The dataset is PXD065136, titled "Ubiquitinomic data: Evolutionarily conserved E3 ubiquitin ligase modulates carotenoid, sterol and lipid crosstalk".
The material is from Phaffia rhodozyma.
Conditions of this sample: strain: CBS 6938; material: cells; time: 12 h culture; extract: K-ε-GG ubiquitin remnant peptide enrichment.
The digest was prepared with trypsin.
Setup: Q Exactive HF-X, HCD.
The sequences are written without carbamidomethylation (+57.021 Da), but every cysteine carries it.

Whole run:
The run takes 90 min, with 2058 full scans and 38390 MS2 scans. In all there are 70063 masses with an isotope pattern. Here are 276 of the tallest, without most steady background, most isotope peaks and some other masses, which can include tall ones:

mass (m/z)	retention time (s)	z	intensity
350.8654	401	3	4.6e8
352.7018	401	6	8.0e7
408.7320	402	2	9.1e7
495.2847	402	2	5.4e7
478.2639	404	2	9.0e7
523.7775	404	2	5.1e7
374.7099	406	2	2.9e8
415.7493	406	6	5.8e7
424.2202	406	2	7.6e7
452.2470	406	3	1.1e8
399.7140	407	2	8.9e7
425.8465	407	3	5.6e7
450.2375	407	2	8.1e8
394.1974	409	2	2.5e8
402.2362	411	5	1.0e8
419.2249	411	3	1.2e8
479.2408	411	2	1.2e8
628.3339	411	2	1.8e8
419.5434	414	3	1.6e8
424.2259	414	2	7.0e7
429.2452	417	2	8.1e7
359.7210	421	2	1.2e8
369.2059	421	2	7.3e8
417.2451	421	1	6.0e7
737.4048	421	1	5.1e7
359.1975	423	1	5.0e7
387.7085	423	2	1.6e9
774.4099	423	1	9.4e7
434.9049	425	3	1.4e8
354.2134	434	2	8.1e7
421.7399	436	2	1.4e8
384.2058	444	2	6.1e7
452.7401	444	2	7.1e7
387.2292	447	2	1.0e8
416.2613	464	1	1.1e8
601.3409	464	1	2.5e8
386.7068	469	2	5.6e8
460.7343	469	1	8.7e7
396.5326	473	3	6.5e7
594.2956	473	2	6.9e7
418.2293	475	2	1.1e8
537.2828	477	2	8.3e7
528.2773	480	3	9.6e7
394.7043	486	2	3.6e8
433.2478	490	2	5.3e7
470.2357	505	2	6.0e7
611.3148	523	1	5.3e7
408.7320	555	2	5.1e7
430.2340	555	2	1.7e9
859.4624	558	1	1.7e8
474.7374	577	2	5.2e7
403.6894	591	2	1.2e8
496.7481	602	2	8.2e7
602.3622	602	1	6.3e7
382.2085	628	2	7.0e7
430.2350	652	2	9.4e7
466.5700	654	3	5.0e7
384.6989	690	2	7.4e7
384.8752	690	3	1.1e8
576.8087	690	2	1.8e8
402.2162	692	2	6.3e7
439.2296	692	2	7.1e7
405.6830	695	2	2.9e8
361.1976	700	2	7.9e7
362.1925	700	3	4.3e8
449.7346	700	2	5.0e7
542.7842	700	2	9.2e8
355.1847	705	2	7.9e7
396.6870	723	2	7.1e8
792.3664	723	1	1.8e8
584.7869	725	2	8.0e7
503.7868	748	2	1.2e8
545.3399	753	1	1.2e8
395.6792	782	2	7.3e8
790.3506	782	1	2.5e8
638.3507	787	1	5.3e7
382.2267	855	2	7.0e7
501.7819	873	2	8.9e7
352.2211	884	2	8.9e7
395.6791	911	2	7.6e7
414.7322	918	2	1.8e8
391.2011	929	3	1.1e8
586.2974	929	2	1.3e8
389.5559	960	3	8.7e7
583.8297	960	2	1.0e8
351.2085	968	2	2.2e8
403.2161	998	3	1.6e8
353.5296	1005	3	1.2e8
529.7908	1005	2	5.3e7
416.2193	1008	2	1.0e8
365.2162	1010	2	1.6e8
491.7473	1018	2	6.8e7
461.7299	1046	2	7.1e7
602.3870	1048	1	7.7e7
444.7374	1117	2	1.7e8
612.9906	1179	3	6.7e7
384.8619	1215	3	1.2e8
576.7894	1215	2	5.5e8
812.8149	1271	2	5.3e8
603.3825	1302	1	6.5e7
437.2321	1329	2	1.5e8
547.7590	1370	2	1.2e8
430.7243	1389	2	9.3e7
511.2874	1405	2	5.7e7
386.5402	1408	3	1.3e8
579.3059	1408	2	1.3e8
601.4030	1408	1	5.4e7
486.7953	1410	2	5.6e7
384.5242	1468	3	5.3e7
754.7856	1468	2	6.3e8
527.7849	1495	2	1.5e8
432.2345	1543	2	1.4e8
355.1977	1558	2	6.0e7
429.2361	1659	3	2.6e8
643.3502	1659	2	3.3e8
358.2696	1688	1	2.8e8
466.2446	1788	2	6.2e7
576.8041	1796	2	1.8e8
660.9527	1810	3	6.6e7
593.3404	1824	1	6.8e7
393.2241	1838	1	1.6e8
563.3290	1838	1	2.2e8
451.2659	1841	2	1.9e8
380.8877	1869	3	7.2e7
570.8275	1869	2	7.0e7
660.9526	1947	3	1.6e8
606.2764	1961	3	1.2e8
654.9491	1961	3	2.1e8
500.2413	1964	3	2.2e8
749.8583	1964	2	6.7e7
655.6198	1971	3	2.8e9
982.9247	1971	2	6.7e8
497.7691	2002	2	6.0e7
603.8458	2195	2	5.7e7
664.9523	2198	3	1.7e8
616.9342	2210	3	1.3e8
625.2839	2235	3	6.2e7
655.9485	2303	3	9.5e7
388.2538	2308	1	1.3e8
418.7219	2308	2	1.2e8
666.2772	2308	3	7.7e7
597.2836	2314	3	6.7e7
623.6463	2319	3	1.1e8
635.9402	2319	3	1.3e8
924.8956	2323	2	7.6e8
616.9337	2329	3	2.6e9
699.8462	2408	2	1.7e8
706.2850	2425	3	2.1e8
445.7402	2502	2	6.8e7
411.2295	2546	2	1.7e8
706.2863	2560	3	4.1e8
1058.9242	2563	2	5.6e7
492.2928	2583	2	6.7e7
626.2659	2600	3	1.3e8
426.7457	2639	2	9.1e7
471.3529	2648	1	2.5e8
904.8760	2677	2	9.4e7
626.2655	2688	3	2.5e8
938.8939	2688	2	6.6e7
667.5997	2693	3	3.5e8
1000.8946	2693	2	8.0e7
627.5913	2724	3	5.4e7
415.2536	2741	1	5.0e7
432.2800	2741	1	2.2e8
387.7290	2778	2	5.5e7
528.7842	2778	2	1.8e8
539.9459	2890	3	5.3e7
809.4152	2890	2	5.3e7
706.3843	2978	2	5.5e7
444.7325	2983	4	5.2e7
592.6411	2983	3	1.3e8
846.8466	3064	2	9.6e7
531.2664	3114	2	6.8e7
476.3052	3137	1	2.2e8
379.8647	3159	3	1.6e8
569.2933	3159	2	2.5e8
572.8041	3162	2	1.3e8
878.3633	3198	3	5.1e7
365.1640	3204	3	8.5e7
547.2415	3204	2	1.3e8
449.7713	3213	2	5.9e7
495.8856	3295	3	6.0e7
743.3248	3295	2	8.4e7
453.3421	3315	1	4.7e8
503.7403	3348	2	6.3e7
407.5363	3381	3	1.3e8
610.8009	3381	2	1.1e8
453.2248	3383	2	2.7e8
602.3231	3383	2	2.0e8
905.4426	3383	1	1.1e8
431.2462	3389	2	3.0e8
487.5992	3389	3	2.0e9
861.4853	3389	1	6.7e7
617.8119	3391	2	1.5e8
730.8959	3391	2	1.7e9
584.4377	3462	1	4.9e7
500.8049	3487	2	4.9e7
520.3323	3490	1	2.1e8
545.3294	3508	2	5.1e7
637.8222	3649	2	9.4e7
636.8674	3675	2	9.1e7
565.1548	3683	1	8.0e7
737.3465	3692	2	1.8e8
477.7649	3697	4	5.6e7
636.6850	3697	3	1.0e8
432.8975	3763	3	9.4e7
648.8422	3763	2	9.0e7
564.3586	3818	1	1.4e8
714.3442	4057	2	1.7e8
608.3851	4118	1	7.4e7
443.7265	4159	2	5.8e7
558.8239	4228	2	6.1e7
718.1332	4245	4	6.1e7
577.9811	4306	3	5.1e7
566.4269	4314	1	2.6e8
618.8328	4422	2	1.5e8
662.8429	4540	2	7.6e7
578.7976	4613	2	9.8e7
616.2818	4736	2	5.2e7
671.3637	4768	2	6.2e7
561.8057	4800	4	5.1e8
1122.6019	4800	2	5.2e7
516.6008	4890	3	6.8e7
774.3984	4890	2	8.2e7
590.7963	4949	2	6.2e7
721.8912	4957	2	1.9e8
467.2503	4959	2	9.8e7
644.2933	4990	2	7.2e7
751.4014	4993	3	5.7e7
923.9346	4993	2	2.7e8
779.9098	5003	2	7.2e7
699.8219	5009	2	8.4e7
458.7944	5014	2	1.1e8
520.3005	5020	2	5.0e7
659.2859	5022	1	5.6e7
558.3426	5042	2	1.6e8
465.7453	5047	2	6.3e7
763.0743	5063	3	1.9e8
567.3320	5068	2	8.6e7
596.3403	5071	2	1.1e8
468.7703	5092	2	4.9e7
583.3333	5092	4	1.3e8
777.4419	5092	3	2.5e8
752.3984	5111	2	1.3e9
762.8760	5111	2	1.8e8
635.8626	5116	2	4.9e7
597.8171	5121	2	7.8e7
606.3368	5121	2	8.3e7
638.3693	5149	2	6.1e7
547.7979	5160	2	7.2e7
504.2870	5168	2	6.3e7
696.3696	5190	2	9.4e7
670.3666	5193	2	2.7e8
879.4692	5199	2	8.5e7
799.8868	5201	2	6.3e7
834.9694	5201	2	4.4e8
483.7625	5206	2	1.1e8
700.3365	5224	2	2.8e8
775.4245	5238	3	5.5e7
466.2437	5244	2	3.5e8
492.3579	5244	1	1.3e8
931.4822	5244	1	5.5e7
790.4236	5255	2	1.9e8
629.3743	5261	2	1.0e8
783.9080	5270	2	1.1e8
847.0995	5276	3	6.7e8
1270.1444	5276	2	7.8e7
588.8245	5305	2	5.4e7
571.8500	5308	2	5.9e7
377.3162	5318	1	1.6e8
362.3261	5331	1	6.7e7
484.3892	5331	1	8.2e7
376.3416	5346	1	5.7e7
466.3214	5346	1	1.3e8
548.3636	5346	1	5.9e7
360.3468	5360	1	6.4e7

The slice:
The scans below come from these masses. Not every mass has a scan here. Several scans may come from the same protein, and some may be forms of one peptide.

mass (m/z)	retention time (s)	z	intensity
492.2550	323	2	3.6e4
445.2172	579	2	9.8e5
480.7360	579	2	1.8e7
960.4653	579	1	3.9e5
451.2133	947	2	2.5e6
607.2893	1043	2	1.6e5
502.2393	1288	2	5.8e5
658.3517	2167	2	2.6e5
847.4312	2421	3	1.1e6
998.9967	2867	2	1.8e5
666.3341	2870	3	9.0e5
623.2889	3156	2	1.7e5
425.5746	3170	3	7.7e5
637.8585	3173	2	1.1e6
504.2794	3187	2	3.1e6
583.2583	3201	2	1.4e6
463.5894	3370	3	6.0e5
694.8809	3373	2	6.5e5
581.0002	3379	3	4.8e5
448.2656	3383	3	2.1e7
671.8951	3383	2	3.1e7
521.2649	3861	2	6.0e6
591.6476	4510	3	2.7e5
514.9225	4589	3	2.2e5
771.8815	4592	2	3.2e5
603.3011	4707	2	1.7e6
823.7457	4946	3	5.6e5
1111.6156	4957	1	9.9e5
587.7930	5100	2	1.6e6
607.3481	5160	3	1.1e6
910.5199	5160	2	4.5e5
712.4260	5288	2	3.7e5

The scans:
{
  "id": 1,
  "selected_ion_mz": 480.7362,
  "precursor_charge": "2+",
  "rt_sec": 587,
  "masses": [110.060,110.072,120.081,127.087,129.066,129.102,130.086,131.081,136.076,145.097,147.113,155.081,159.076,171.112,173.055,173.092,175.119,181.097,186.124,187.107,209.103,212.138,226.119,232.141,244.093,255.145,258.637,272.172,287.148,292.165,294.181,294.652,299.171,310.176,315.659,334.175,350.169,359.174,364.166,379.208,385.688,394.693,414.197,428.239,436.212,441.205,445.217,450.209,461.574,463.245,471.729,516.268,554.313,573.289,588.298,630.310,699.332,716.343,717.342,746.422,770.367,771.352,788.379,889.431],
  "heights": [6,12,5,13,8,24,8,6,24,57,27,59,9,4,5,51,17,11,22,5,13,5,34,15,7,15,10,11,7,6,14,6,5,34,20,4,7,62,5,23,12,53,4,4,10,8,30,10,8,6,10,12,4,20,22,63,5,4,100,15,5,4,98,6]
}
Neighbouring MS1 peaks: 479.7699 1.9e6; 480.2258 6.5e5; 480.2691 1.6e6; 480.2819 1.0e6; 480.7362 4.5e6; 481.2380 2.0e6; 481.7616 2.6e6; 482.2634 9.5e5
Best match: ATASGGHFGR
Confidence: 99%
Source protein: S-adenosylmethionine synthase (A0A0F7SXZ6, Phaffia rhodozyma)
Marked peaks:
y1 175.119
y2 232.141
y3 379.208
y4 516.268
y5 573.289
y5²⁺ 287.148
y6 630.310
y6²⁺ 315.659
y7 717.342
y7²⁺ 359.174
y8 788.379
y8²⁺ 394.693
y9 889.431
y9²⁺ 445.217
b2 173.092
y7-H2O 699.332
y7-H2O²⁺ 350.169
y8-H2O 770.367
y8-NH3 771.352
y8-H2O²⁺ 385.688
y9-H2O²⁺ 436.212
b2-H2O 155.081
b3-H2O 226.119
a2 145.097
prec-H2O²⁺ 471.729
internal-AS-CO 131.081
internal-AS 159.076
imm H 110.072
imm F 120.081

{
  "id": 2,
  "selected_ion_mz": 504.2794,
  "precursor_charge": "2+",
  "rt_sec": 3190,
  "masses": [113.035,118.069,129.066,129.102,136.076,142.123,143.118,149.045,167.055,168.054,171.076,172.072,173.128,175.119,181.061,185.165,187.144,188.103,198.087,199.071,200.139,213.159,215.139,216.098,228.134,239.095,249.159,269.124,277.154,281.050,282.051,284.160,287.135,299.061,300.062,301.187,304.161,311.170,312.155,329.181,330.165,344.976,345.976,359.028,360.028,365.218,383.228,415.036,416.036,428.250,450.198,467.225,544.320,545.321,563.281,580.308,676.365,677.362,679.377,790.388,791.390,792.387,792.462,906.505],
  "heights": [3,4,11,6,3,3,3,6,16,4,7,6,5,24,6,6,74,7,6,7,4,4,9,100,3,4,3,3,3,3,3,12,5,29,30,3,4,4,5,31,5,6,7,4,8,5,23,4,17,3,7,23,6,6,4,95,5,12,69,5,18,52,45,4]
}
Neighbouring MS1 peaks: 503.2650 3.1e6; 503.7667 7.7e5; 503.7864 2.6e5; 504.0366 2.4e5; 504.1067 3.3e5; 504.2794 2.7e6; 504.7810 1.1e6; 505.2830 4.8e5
Best match: TNLVLYER
Confidence: 99%
Source protein: Cell division control gtp binding protein (A0A0F7SUG2, Phaffia rhodozyma)
Marked peaks:
y1 175.119
y2 304.161
y3 467.225
y4 580.308
y5 679.377
y6 792.462
y7 906.505
b2 216.098
b3 329.181
b4 428.250
y2-NH3 287.135
y3-NH3 450.198
y4-NH3 563.281
b2-H2O 198.087
b2-NH3 199.071
b3-H2O 311.170
b3-NH3 312.155
a2 188.103
a3 301.187
internal-LV-CO 185.165
internal-NL-CO 200.139
internal-LV 213.159
internal-NL 228.134
internal-LY-CO 249.159
internal-LY 277.154
imm Y 136.076

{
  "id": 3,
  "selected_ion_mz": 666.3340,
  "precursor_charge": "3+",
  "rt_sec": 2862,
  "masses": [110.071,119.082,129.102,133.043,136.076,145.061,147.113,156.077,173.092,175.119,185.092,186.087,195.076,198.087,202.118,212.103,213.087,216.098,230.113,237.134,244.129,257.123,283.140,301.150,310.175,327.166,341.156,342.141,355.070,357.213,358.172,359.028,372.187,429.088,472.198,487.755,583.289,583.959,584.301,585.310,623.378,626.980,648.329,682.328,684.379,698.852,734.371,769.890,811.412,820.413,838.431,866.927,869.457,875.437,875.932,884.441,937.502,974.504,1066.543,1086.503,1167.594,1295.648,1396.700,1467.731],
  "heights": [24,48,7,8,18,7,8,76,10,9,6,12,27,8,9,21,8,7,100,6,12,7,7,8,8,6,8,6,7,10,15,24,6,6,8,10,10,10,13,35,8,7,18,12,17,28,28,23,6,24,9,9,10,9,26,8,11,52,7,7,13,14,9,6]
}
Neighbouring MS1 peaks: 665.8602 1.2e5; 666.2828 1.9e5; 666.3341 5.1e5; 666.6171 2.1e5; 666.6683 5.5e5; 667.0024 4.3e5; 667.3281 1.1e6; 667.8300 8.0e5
Best match: TQQTAATGATEVRPLMGQH
Confidence: 99%
Source protein: Uncharacterized protein (A0A0F7SUE9, Phaffia rhodozyma)
Marked peaks:
y1 156.077
y3 341.156
y4 472.198
y6 682.328
y7 838.431
y8 937.502
y9 1066.543
y10 1167.594
y10²⁺ 584.301
y12 1295.648
y12²⁺ 648.329
y13 1396.700
y13²⁺ 698.852
y14 1467.731
y14²⁺ 734.371
y15²⁺ 769.890
y16²⁺ 820.413
y17²⁺ 884.441
b2 230.113
b3 358.172
y16-H2O²⁺ 811.412
y17-H2O²⁺ 875.437
y17-NH3²⁺ 875.932
b2-H2O 212.103
b2-NH3 213.087
a2 202.118
internal-TA 173.092
internal-GQ 186.087
internal-TAA 244.129
internal-QQ 257.123
internal-QTA-H2O 283.140
internal-QTA 301.150
internal-QTAA 372.187
imm H 110.071

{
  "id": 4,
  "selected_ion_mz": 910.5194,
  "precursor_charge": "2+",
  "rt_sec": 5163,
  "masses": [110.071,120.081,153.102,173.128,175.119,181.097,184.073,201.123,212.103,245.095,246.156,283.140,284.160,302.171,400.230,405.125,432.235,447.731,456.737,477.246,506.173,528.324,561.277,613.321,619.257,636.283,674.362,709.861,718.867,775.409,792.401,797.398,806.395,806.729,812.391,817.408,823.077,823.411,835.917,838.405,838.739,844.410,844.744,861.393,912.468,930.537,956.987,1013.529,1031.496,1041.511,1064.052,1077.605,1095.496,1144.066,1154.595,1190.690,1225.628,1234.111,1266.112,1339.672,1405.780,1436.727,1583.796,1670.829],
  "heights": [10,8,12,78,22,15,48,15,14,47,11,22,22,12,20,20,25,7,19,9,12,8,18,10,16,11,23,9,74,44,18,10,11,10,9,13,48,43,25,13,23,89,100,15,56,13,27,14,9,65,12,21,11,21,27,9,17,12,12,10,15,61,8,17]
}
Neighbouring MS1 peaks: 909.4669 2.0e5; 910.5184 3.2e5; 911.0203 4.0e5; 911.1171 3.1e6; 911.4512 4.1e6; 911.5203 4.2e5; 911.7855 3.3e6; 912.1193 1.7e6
Best match: STLINTLFSTTIKPQR
Confidence: 90%
Source protein: Cell division control gtp binding protein (A0A0F7SUG2, Phaffia rhodozyma)
Marked peaks:
y1 175.119
y3 400.230
y4 528.324
y8 930.537
y9 1077.605
y10 1190.690
y12 1405.780
b3 302.171
b3-H2O 284.160
b6-NH3 613.321
imm F 120.081

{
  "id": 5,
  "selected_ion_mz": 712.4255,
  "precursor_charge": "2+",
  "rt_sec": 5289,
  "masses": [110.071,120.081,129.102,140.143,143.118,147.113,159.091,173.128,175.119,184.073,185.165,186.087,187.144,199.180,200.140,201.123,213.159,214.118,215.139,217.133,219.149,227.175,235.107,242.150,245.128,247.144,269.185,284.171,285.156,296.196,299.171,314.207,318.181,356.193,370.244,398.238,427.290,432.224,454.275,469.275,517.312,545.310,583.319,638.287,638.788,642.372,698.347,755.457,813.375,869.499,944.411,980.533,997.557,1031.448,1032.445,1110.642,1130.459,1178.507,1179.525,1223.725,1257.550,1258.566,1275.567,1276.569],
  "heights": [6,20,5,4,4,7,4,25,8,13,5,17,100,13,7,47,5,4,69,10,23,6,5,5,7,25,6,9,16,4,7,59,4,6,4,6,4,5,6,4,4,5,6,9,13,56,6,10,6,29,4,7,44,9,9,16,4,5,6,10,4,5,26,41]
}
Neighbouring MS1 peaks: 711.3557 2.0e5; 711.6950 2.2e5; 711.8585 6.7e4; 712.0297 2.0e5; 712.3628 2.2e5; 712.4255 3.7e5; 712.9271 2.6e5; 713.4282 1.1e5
Best match: TVLIQNIPAWLR
Confidence: 99%
Source protein: Uncharacterized conserved protein (A0A0F7SH70, Phaffia rhodozyma)
Marked peaks:
y1 175.119
y5 642.372
y6 755.457
y7 869.499
y8 997.557
y9 1110.642
y10 1223.725
b2 201.123
b3 314.207
b4 427.290
y8-NH3 980.533
b3-H2O 296.196
a2 173.128
internal-IQN 356.193
internal-LIQN 469.275
imm W 159.091

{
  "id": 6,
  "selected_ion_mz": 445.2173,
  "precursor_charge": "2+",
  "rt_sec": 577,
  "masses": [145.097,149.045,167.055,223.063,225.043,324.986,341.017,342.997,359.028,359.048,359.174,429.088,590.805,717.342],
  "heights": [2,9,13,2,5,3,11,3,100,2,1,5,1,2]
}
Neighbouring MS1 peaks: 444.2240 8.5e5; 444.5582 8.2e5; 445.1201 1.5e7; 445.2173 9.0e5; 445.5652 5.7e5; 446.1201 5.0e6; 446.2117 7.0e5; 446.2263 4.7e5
Best match: TASGGHFGR
Confidence: 45%
Source protein: S-adenosylmethionine synthase (A0A0F7SXZ6, Phaffia rhodozyma), if the peptide is right
Marked peaks:
y7 717.342
y7²⁺ 359.174
a2 145.097

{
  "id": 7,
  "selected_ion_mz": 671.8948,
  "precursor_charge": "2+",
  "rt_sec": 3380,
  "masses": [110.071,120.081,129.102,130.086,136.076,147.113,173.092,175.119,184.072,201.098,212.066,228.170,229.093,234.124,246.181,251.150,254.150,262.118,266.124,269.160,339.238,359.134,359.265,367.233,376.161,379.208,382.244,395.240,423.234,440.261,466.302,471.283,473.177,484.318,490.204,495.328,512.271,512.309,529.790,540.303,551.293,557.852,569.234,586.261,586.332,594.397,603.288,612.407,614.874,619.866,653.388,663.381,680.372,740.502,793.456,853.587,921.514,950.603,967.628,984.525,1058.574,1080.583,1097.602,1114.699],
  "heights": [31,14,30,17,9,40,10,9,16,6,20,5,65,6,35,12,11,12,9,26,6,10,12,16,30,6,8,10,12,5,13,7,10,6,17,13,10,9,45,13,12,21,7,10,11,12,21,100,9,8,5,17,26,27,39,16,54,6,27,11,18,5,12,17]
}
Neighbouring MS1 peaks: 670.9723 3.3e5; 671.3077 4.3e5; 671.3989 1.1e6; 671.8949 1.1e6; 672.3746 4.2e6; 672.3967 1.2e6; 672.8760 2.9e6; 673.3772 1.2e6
Best match: NNFNLKPGVIVK
Confidence: 99%
Source protein: S-adenosylmethionine synthase (A0A0F7SXZ6, Phaffia rhodozyma)
Marked peaks:
y1 147.113
y2 246.181
y3 359.265
y6 612.407
y7 740.502
y8 853.587
y9 967.628
y9²⁺ 484.318
y10 1114.699
y10²⁺ 557.852
y11²⁺ 614.874
b2 229.093
b3 376.161
b4 490.204
b5 603.288
b9 984.525
b10 1097.602
y1-H2O 129.102
y1-NH3 130.086
y2-H2O 228.170
y9-NH3 950.603
b2-NH3 212.066
b3-NH3 359.134
b4-NH3 473.177
b5-NH3 586.261
b10-NH3 1080.583
b10-H2O²⁺ 540.303
a2 201.098
prec-NH3²⁺ 663.381
internal-NF-CO 234.124
internal-PGV 254.150
internal-NF 262.118
internal-LKP 339.238
internal-PGVI 367.233
internal-KPGV 382.244
internal-PGVIV 466.302
imm F 120.081

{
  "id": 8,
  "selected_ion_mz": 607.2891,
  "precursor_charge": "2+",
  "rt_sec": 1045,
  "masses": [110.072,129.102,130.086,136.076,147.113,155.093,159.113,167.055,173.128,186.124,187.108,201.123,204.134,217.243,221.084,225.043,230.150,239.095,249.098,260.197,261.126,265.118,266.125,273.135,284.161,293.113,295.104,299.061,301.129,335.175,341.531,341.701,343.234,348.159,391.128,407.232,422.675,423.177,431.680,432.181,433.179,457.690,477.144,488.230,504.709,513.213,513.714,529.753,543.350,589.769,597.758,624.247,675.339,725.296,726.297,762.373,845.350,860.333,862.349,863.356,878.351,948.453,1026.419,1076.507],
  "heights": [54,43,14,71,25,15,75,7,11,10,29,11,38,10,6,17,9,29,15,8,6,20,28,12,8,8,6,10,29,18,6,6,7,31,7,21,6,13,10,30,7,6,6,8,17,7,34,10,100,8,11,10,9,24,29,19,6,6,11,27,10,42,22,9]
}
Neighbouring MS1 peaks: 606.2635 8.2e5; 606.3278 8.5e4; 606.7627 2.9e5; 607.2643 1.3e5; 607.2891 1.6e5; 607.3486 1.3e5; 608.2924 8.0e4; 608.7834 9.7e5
Best match: HQWSGPATSSR
Confidence: 90%
Source protein: TFIIF-interacting CTD phosphatase, including NLI-interacting factor (Involved in RNA polymerase II regulation) (A0A0F7SSP4, Phaffia rhodozyma)
Marked peaks:
y7 675.339
y8 762.373
y9 948.453
y10 1076.507
b2 266.125
y10-H2O²⁺ 529.753
b2-NH3 249.098
imm H 110.072
Probable second peptide in the scan: SVYHTCEMGK [z=2] - y1 147.113, b2 187.108, y2 204.134, y3 335.175, y5 624.247, y6 725.296, y7 862.349

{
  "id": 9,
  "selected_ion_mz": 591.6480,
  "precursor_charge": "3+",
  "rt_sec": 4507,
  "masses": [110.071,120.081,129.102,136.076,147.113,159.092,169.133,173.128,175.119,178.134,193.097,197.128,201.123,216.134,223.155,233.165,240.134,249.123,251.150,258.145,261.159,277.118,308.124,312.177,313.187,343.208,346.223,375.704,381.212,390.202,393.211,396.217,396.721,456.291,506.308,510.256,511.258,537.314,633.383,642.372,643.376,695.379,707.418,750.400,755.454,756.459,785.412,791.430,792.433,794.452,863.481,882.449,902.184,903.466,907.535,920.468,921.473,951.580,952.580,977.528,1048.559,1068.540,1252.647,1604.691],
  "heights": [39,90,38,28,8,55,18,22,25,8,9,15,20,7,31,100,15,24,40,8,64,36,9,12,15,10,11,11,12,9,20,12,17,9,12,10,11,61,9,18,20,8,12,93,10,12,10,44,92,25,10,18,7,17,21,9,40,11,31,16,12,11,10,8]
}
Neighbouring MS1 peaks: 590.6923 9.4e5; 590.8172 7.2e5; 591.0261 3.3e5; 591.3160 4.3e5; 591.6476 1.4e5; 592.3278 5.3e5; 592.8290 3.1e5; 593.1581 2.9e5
Best match: LSGYVGFANLPNQVHR selected as M+1
Confidence: 99%
Source protein: Cell division control gtp binding protein (A0A0F7SUG2, Phaffia rhodozyma)
Marked peaks:
y1 175.119
y2 312.177
y6 750.400
y6²⁺ 375.704
y7 863.481
y8 977.528
y9 1048.559
y11 1252.647
b2 201.123
b3 258.145
b3-H2O 240.134
a2 173.128
internal-SGY 308.124
imm H 110.071
imm F 120.081
imm Y 136.076

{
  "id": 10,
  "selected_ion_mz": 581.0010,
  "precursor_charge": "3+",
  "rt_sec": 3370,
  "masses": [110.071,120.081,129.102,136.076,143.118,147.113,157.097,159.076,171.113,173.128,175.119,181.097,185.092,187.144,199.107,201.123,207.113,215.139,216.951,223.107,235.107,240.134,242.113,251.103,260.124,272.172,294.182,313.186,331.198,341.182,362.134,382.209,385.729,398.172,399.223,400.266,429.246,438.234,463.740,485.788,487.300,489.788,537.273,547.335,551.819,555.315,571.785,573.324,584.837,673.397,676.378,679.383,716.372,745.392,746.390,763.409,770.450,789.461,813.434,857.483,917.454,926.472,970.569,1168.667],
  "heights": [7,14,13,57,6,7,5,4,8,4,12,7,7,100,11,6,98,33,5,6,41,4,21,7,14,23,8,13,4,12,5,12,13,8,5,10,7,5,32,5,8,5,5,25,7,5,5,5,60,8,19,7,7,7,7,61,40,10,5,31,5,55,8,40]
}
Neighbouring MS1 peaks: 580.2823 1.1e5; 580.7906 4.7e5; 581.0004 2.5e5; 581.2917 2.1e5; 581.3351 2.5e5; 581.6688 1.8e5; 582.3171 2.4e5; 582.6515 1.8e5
Best match: TLTGTVPTISPSVSKPR
Confidence: 99%
Source protein: Armadillo-type fold (A0A0F7STT5, Phaffia rhodozyma)
Marked peaks:
y1 175.119
y2 272.172
y3 400.266
y4 487.300
y6 673.397
y7 770.450
y7²⁺ 385.729
y8 857.483
y8²⁺ 429.246
y9 970.569
y9²⁺ 485.788
y11 1168.667
y11²⁺ 584.837
b2 215.139
b6 573.324
y13-NH3²⁺ 676.378
b6-H2O 555.315
a2 187.144
internal-TGT-H2O 242.113
internal-TGT 260.124
internal-SKP 313.186
internal-TVPT 399.223

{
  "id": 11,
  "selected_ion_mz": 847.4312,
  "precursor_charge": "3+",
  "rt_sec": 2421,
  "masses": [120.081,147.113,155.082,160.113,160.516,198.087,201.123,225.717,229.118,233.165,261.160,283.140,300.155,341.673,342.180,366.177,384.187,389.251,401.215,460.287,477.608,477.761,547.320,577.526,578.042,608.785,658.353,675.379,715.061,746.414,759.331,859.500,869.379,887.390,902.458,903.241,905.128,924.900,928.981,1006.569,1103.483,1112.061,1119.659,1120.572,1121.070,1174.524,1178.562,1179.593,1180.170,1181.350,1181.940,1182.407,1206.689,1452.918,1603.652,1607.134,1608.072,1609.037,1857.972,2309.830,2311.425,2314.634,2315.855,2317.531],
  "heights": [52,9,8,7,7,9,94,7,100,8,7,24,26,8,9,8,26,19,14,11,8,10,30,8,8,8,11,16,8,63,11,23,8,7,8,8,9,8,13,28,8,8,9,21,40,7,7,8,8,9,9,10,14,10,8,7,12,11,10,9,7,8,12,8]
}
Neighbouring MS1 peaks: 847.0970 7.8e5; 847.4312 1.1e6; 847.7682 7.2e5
Best match: no peptide assigned

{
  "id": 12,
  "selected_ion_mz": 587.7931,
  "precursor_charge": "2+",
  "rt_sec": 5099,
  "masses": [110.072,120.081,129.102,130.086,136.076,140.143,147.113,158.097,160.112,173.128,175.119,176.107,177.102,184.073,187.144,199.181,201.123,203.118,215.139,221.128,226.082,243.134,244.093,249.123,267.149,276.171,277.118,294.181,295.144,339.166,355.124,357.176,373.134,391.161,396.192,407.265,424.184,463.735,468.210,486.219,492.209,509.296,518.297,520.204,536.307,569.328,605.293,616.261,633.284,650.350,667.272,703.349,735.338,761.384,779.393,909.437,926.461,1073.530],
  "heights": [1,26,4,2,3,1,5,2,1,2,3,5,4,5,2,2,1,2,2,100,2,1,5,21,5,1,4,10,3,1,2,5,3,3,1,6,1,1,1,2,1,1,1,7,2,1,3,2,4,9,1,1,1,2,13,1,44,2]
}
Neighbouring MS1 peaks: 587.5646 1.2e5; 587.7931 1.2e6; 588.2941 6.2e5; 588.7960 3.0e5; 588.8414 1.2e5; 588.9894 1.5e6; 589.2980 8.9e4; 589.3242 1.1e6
Best match: TFFENELFK
Confidence: 99%
Source protein: Chromatin remodeling complex RSC, subunit RSC1/Polybromo and related proteins (A0A0F7SRF8, Phaffia rhodozyma)
Marked peaks:
y1 147.113
y2 294.181
y3 407.265
y4 536.307
y5 650.350
y6 779.393
y7 926.461
y7²⁺ 463.735
y8 1073.530
b2 249.123
b3 396.192
y1-H2O 129.102
y1-NH3 130.086
y2-H2O 276.171
y4-H2O 518.297
y6-H2O 761.384
y7-NH3 909.437
a2 221.128
internal-EL-CO 215.139
internal-EN-H2O 226.082
internal-EL 243.134
internal-EN 244.093
internal-FF-CO 267.149
internal-FE 277.118
internal-FF 295.144
internal-NEL-H2O 339.166
internal-ENE-H2O 355.124
internal-NEL 357.176
internal-ENE 373.134
internal-FEN 391.161
internal-FFE 424.184
internal-ENEL 486.219
internal-FENE 520.204
imm F 120.081

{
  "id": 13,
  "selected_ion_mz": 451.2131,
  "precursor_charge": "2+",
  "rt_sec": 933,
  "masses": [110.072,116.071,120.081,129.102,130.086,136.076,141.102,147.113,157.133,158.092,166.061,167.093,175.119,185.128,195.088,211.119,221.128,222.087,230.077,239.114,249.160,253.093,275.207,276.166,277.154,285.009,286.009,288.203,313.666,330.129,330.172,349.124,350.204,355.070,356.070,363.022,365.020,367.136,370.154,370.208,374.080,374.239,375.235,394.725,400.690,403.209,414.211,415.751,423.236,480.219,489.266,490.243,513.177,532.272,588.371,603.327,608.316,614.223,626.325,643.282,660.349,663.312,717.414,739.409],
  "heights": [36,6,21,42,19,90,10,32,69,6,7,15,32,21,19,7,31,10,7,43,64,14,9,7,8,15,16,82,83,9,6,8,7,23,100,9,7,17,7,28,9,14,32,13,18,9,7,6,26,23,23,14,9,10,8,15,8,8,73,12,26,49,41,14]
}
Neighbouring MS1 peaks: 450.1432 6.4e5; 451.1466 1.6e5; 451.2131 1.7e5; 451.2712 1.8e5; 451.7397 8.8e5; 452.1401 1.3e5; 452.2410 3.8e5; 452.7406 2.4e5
Best match: THMEDLR
Confidence: 98%
Source protein: Cell division control gtp binding protein (A0A0F7SUG2, Phaffia rhodozyma)
Marked peaks:
y1 175.119
y2 288.203
y4 532.272
y5 663.312
y6²⁺ 400.690
b2 239.114
b3 370.154
b5 614.223
y1-NH3 158.092
a2 211.119
imm H 110.072
Probable second peptide in the scan: YLHDNIK [z=2] - y1 147.113, b2 277.154, y3 374.239, b3 414.211, y4 489.266, y5 626.325, b5 643.282, y6 739.409

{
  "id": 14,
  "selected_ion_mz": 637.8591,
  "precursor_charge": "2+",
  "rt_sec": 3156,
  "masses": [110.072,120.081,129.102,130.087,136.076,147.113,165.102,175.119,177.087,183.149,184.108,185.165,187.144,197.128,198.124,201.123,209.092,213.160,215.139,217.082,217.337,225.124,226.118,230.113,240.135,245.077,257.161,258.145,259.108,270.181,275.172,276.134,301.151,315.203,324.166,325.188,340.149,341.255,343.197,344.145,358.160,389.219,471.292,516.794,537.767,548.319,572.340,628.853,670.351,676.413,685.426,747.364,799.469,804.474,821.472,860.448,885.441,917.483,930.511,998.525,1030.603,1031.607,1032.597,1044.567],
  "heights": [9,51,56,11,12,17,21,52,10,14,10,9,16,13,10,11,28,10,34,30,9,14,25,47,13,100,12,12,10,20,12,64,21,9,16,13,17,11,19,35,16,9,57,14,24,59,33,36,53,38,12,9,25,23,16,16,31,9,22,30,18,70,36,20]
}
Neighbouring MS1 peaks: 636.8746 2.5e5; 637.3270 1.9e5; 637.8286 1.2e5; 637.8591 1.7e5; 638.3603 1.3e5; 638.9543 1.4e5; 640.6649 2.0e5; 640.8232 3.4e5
Best match: ELDLQKPIYR
Confidence: 99%
Source protein: S-adenosylmethionine synthase (A0A0F7SXZ6, Phaffia rhodozyma)
Marked peaks:
y1 175.119
y4 548.319
y5 676.413
y6 804.474
y8²⁺ 516.794
b3 358.160
b2-H2O 225.124
b3-H2O 340.149
a2 215.139
prec-H2O²⁺ 628.853
imm Y 136.076
Probable second peptide in the scan: TQAILQSDLER [z=2] - b2 230.113, b3 301.151, y6 747.364, y7 860.448, y9 1044.567

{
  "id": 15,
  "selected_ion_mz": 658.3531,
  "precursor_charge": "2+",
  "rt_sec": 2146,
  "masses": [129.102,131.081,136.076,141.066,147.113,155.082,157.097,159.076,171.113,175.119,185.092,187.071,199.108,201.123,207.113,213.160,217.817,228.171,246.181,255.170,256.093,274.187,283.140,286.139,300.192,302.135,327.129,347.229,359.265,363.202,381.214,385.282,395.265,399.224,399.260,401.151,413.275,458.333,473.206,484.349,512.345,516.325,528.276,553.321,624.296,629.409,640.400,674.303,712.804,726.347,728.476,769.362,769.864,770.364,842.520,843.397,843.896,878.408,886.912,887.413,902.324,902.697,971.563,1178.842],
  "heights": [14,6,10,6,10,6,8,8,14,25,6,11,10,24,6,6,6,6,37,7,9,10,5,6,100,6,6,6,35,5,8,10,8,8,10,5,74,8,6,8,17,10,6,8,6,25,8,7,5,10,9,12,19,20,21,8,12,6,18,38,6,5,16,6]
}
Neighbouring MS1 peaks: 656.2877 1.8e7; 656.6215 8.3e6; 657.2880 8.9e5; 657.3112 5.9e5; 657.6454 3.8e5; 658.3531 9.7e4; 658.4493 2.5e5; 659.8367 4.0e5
Best match: GESAENVLK(gg)VR
Confidence: 99%
Source protein: Uncharacterized conserved protein (A0A0F7SH70, Phaffia rhodozyma)
Marked peaks:
y1 175.119
y2 274.187
y3 516.325
y4 629.409
y5 728.476
y6 842.520
y7 971.563
b2 187.071
b3-H2O 256.093
b4-H2O 327.129
a2 159.076

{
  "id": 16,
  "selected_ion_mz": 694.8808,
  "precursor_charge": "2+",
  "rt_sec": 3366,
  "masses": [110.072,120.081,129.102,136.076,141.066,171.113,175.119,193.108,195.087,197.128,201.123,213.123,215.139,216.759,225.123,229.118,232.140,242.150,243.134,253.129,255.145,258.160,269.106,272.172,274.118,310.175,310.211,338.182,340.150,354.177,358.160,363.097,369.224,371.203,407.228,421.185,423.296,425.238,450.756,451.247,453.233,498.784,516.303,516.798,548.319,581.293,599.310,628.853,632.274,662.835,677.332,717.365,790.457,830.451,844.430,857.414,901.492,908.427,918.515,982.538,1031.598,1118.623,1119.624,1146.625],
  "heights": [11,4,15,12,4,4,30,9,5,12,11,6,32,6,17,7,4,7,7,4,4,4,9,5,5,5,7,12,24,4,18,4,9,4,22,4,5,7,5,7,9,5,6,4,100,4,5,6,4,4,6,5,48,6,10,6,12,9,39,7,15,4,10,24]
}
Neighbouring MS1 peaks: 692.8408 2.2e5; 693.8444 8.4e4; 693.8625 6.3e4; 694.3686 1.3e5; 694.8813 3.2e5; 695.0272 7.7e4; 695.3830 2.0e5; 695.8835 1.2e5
Against scan 14, the neutral mass is about 114.04 Da heavier. The peaks in common include that scan's b3, y1 and y4. Shifted by that mass: that scan's y5 to 790.457, y6 to 918.515.
Best match: ELDLQK(gg)PIYR
Confidence: 99%
Source protein: S-adenosylmethionine synthase (A0A0F7SXZ6, Phaffia rhodozyma)
Marked peaks:
y1 175.119
y2 338.182
y4 548.319
y5 790.457
y6 918.515
y7 1031.598
y7²⁺ 516.303
y8 1146.625
b2 243.134
b3 358.160
y6-NH3 901.492
y6-NH3²⁺ 451.247
b2-H2O 225.123
b3-H2O 340.150
b4-H2O 453.233
b5-H2O 581.293
a2 215.139
internal-LD-CO 201.123
internal-LD 229.118
internal-LQ 242.150
internal-QK(gg) 371.203
internal-DLQK(gg) 599.310
imm Y 136.076

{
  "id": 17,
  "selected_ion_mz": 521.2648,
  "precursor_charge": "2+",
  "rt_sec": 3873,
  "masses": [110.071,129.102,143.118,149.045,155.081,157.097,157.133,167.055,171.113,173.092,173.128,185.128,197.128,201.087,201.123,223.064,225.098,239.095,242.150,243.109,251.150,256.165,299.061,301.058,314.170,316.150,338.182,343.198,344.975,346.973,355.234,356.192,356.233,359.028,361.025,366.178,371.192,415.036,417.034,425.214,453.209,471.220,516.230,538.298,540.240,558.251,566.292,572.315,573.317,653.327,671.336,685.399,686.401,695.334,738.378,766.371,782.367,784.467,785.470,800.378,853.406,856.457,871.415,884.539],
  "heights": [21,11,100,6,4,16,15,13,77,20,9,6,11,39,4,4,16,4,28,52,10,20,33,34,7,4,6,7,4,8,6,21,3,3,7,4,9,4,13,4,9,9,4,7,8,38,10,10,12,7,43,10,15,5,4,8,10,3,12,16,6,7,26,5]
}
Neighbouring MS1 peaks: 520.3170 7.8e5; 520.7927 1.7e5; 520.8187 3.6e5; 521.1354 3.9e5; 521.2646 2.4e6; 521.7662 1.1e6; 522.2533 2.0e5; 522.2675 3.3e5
Best match: no reliable match

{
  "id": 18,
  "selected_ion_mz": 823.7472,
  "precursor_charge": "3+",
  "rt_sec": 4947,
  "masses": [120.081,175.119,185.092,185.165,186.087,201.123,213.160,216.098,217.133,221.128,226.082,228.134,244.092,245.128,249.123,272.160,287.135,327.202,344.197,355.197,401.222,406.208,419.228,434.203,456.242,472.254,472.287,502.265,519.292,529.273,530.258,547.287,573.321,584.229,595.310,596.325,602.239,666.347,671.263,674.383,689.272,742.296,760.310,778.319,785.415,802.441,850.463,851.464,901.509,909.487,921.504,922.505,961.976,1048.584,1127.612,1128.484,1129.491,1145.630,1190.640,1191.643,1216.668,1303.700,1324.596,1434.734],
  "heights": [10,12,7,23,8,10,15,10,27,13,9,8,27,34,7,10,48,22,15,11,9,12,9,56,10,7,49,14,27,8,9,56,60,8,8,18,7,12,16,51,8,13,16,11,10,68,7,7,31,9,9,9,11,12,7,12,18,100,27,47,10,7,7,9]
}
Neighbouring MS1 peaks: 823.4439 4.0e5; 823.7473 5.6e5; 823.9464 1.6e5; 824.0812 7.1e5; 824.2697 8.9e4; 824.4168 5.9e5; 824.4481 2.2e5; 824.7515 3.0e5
Best match: TGQFIPSSSSSSSAPFVQTTPLSR
Confidence: 99%
Source protein: Chromatin remodeling complex RSC, subunit RSC1/Polybromo and related proteins (A0A0F7SRF8, Phaffia rhodozyma)
Marked peaks:
y1 175.119
y4 472.287
y6 674.383
y7 802.441
y8 901.509
y9 1048.584
y10 1145.630
y10²⁺ 573.321
y11 1216.668
y12 1303.700
y19²⁺ 961.976
b3 287.135
b4 434.203
b5 547.287
b14 1324.596
y4-NH3²⁺ 228.134
y7-NH3 785.415
y10-H2O 1127.612
b5-H2O 529.273
b5-NH3 530.258
a4 406.208
a5 519.292
internal-PS 185.092
internal-GQ 186.087
internal-LS 201.123
internal-PF-CO 217.133
internal-PF 245.128
internal-PFV 344.197
internal-PFVQ 472.254
imm F 120.081

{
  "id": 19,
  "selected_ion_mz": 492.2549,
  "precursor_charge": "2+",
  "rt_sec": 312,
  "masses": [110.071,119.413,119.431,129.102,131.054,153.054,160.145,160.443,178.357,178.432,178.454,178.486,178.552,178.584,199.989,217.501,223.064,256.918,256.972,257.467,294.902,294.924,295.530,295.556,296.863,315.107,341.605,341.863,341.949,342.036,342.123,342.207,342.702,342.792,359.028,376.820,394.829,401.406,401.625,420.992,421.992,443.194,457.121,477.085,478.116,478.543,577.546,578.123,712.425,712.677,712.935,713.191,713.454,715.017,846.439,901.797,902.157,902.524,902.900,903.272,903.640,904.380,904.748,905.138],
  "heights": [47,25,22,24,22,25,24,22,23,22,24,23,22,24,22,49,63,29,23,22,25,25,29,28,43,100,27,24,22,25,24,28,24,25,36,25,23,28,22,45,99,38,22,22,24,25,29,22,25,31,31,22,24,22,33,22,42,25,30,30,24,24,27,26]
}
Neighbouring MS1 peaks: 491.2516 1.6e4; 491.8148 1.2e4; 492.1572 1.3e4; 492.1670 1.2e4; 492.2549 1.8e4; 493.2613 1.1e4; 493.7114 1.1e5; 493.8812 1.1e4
Best match: HSSQIQQR
Confidence: 30%
Source protein: Armadillo-type fold (A0A0F7STT5, Phaffia rhodozyma), if the peptide is right
Marked peaks:
y7 846.439
imm H 110.071

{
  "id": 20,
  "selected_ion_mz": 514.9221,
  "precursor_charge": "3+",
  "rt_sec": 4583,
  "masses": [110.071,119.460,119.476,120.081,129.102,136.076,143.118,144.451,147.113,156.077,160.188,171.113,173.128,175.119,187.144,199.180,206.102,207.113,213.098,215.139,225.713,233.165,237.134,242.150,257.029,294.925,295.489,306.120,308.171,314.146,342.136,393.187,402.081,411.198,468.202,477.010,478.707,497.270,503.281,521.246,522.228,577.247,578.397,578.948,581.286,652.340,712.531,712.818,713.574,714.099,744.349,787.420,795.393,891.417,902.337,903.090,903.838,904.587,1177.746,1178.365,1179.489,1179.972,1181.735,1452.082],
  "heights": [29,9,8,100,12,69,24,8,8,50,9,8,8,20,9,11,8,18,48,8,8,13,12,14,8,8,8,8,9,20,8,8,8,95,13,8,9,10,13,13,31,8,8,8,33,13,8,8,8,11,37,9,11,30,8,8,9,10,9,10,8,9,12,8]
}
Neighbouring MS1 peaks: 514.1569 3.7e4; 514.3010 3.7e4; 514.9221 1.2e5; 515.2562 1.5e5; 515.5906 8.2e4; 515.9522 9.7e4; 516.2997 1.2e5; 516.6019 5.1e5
Best match: VHACLYFLQPTGH
Confidence: 99%
Source protein: Cell division control gtp binding protein (A0A0F7SUG2, Phaffia rhodozyma)
Marked peaks:
y1 156.077
y2 213.098
y3 314.146
y4 411.198
y4²⁺ 206.102
y6 652.340
b2 237.134
b3 308.171
b4 468.202
b5 581.286
b6 744.349
b7 891.417
y4-H2O 393.187
y5-H2O 521.246
y5-NH3 522.228
internal-LQ 242.150
imm H 110.071
imm F 120.081
imm Y 136.076

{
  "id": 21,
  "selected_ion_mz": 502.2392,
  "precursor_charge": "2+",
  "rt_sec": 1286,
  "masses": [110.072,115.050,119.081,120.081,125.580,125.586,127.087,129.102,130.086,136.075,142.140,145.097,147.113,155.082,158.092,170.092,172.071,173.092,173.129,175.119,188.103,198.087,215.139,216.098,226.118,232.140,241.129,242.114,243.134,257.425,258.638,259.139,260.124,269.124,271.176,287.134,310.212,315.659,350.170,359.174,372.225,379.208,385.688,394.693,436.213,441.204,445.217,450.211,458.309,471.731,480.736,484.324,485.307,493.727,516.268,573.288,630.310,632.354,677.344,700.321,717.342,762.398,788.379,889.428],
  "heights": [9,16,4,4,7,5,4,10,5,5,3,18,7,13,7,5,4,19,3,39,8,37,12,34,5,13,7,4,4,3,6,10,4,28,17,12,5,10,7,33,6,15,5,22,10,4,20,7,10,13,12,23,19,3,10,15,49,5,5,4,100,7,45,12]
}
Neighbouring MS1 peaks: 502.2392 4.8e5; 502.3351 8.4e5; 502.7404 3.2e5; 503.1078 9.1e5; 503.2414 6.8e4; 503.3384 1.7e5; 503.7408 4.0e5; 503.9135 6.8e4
Relative to scan 1, the neutral mass is about 43.01 Da heavier. The peaks in common include that scan's y6, y6²⁺, y7, y7²⁺, y8, y8²⁺, y9 and y9²⁺. Moved by the same mass: scan 1's b2 to 216.098.
Best match: (carb)-ATASGGHFGR
Confidence: 90%
Source protein: S-adenosylmethionine synthase (A0A0F7SXZ6, Phaffia rhodozyma)
Marked peaks:
y1 175.119
y2 232.140
y3 379.208
y4 516.268
y5 573.288
y6 630.310
y6²⁺ 315.659
y7 717.342
y7²⁺ 359.174
y8 788.379
y8²⁺ 394.693
y9 889.428
y9²⁺ 445.217
b1 115.050
b2 216.098
b3 287.134
y1-NH3 158.092
y7-NH3 700.321
y7-H2O²⁺ 350.170
y8-H2O²⁺ 385.688
y9-H2O²⁺ 436.213
b2-H2O 198.087
b3-H2O 269.124
a2 188.103
a3 259.139
prec-NH3²⁺ 493.727
internal-TA-CO 145.097
internal-TA-H2O 155.082
internal-TA 173.092
internal-TAS-H2O 242.114
internal-TAS 260.124
imm H 110.072
imm F 120.081

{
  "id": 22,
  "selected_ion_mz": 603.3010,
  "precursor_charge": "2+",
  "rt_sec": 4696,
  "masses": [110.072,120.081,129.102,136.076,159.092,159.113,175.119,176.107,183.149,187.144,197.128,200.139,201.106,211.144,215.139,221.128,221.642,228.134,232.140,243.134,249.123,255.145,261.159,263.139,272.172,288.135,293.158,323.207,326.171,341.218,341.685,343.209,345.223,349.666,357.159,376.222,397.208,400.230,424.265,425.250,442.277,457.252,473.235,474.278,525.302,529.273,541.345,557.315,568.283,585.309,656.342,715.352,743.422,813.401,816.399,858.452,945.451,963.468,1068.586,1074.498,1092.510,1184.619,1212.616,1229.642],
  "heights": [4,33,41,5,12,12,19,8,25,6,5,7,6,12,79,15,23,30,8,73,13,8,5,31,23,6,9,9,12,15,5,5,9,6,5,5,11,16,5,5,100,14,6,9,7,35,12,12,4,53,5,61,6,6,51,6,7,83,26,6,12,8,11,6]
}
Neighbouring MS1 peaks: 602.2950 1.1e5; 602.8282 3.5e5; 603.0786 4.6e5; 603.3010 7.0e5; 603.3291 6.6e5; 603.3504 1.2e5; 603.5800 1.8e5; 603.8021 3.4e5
Best match: LEFTWEQPR
Confidence: 99%
Source protein: S-adenosylmethionine synthase (A0A0F7SXZ6, Phaffia rhodozyma)
Marked peaks:
y1 175.119
y2 272.172
y3 400.230
y4 529.273
y5 715.352
y6 816.399
y7 963.468
y8 1092.510
b2 243.134
y2-NH3 255.145
y5-NH3²⁺ 349.666
y7-H2O 945.451
y8-H2O 1074.498
b4-H2O 473.235
a2 215.139
internal-FT-CO 221.128
internal-FT 249.123
internal-TW 288.135
imm F 120.081
imm W 159.092

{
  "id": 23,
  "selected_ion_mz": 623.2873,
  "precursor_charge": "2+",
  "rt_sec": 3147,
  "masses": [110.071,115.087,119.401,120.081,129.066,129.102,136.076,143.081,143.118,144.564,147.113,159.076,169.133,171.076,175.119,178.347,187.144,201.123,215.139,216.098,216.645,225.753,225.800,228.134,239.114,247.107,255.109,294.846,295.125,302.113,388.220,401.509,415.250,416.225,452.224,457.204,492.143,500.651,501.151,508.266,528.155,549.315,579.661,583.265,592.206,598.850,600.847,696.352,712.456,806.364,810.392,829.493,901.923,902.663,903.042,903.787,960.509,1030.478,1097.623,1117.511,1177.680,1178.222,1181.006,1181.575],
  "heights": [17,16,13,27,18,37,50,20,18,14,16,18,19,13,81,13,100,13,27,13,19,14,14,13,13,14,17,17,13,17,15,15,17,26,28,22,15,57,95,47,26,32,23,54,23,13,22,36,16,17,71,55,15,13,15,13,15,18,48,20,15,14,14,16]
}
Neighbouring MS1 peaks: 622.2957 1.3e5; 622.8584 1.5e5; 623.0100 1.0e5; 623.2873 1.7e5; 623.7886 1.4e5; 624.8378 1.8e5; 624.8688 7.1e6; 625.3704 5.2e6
Best match: GASGYNLMYNR
Confidence: 99%
Source protein: Chromatin remodeling complex RSC, subunit RSC1/Polybromo and related proteins (A0A0F7SRF8, Phaffia rhodozyma)
Marked peaks:
y1 175.119
y3 452.224
y4 583.265
y5 696.352
y6 810.392
y8 1030.478
y9 1117.511
b2 129.066
b3 216.098
b4-H2O 255.109
imm Y 136.076

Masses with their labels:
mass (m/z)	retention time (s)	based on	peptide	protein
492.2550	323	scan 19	HSSQIQQR (only a guess)	Armadillo-type fold (A0A0F7STT5), if the peptide is right
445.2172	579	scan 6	TASGGHFGR (only a guess)	S-adenosylmethionine synthase (A0A0F7SXZ6), if the peptide is right
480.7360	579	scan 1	ATASGGHFGR	S-adenosylmethionine synthase (A0A0F7SXZ6)
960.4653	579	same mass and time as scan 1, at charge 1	ATASGGHFGR	S-adenosylmethionine synthase (A0A0F7SXZ6)
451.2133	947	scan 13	THMEDLR	Cell division control gtp binding protein (A0A0F7SUG2)
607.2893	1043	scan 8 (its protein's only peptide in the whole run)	HQWSGPATSSR	TFIIF-interacting CTD phosphatase, including NLI-interacting factor (Involved in RNA polymerase II regulation) (A0A0F7SSP4) (rests on one peptide)
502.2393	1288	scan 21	(carb)-ATASGGHFGR	S-adenosylmethionine synthase (A0A0F7SXZ6)
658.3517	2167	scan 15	GESAENVLK(gg)VR	Uncharacterized conserved protein (A0A0F7SH70)
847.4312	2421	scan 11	no label	-
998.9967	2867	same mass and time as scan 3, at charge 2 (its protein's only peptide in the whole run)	TQQTAATGATEVRPLMGQH	Uncharacterized protein (A0A0F7SUE9) (rests on one peptide)
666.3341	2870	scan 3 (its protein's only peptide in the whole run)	TQQTAATGATEVRPLMGQH	Uncharacterized protein (A0A0F7SUE9) (rests on one peptide)
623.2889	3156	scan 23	GASGYNLMYNR	Chromatin remodeling complex RSC, subunit RSC1/Polybromo and related proteins (A0A0F7SRF8)
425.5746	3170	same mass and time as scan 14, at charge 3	ELDLQKPIYR	S-adenosylmethionine synthase (A0A0F7SXZ6)
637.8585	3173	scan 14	ELDLQKPIYR	S-adenosylmethionine synthase (A0A0F7SXZ6)
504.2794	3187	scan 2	TNLVLYER	Cell division control gtp binding protein (A0A0F7SUG2)
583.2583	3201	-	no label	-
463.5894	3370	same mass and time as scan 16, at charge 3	ELDLQK(gg)PIYR	S-adenosylmethionine synthase (A0A0F7SXZ6)
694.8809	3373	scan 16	ELDLQK(gg)PIYR	S-adenosylmethionine synthase (A0A0F7SXZ6)
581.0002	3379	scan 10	TLTGTVPTISPSVSKPR	Armadillo-type fold (A0A0F7STT5)
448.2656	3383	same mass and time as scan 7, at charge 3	NNFNLKPGVIVK	S-adenosylmethionine synthase (A0A0F7SXZ6)
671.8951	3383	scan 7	NNFNLKPGVIVK	S-adenosylmethionine synthase (A0A0F7SXZ6)
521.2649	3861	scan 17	no label	-
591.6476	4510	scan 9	LSGYVGFANLPNQVHR selected as M+1	Cell division control gtp binding protein (A0A0F7SUG2)
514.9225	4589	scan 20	VHACLYFLQPTGH	Cell division control gtp binding protein (A0A0F7SUG2)
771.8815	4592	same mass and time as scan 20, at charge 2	VHACLYFLQPTGH	Cell division control gtp binding protein (A0A0F7SUG2)
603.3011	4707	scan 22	LEFTWEQPR	S-adenosylmethionine synthase (A0A0F7SXZ6)
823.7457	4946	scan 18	TGQFIPSSSSSSSAPFVQTTPLSR	Chromatin remodeling complex RSC, subunit RSC1/Polybromo and related proteins (A0A0F7SRF8)
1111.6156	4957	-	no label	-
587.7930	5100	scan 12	TFFENELFK	Chromatin remodeling complex RSC, subunit RSC1/Polybromo and related proteins (A0A0F7SRF8)
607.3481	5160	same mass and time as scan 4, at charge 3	STLINTLFSTTIKPQR	Cell division control gtp binding protein (A0A0F7SUG2)
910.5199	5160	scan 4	STLINTLFSTTIKPQR	Cell division control gtp binding protein (A0A0F7SUG2)
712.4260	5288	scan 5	TVLIQNIPAWLR	Uncharacterized conserved protein (A0A0F7SH70)

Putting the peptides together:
- Scans 1, 7, 14, 16, 21 and 22: 4 peptides of S-adenosylmethionine synthase (A0A0F7SXZ6, Phaffia rhodozyma). These scans cover residues 347-387 of its 391 residues. Scan 6 may belong here too.
- Scans 2, 4, 9, 13 and 20: 5 peptides of Cell division control gtp binding protein (A0A0F7SUG2, Phaffia rhodozyma). These scans cover residues 79-94, 116-131, 211-223, 349-355 and 358-365 of its 484 residues.
- Scans 5 and 15: 2 peptides of Uncharacterized conserved protein (A0A0F7SH70, Phaffia rhodozyma). These scans cover residues 205-216 and 758-768 of its 1051 residues.
- Scans 12, 18 and 23: 3 peptides of Chromatin remodeling complex RSC, subunit RSC1/Polybromo and related proteins (A0A0F7SRF8, Phaffia rhodozyma). These scans cover residues 509-517, 669-679 and 739-762 of its 947 residues.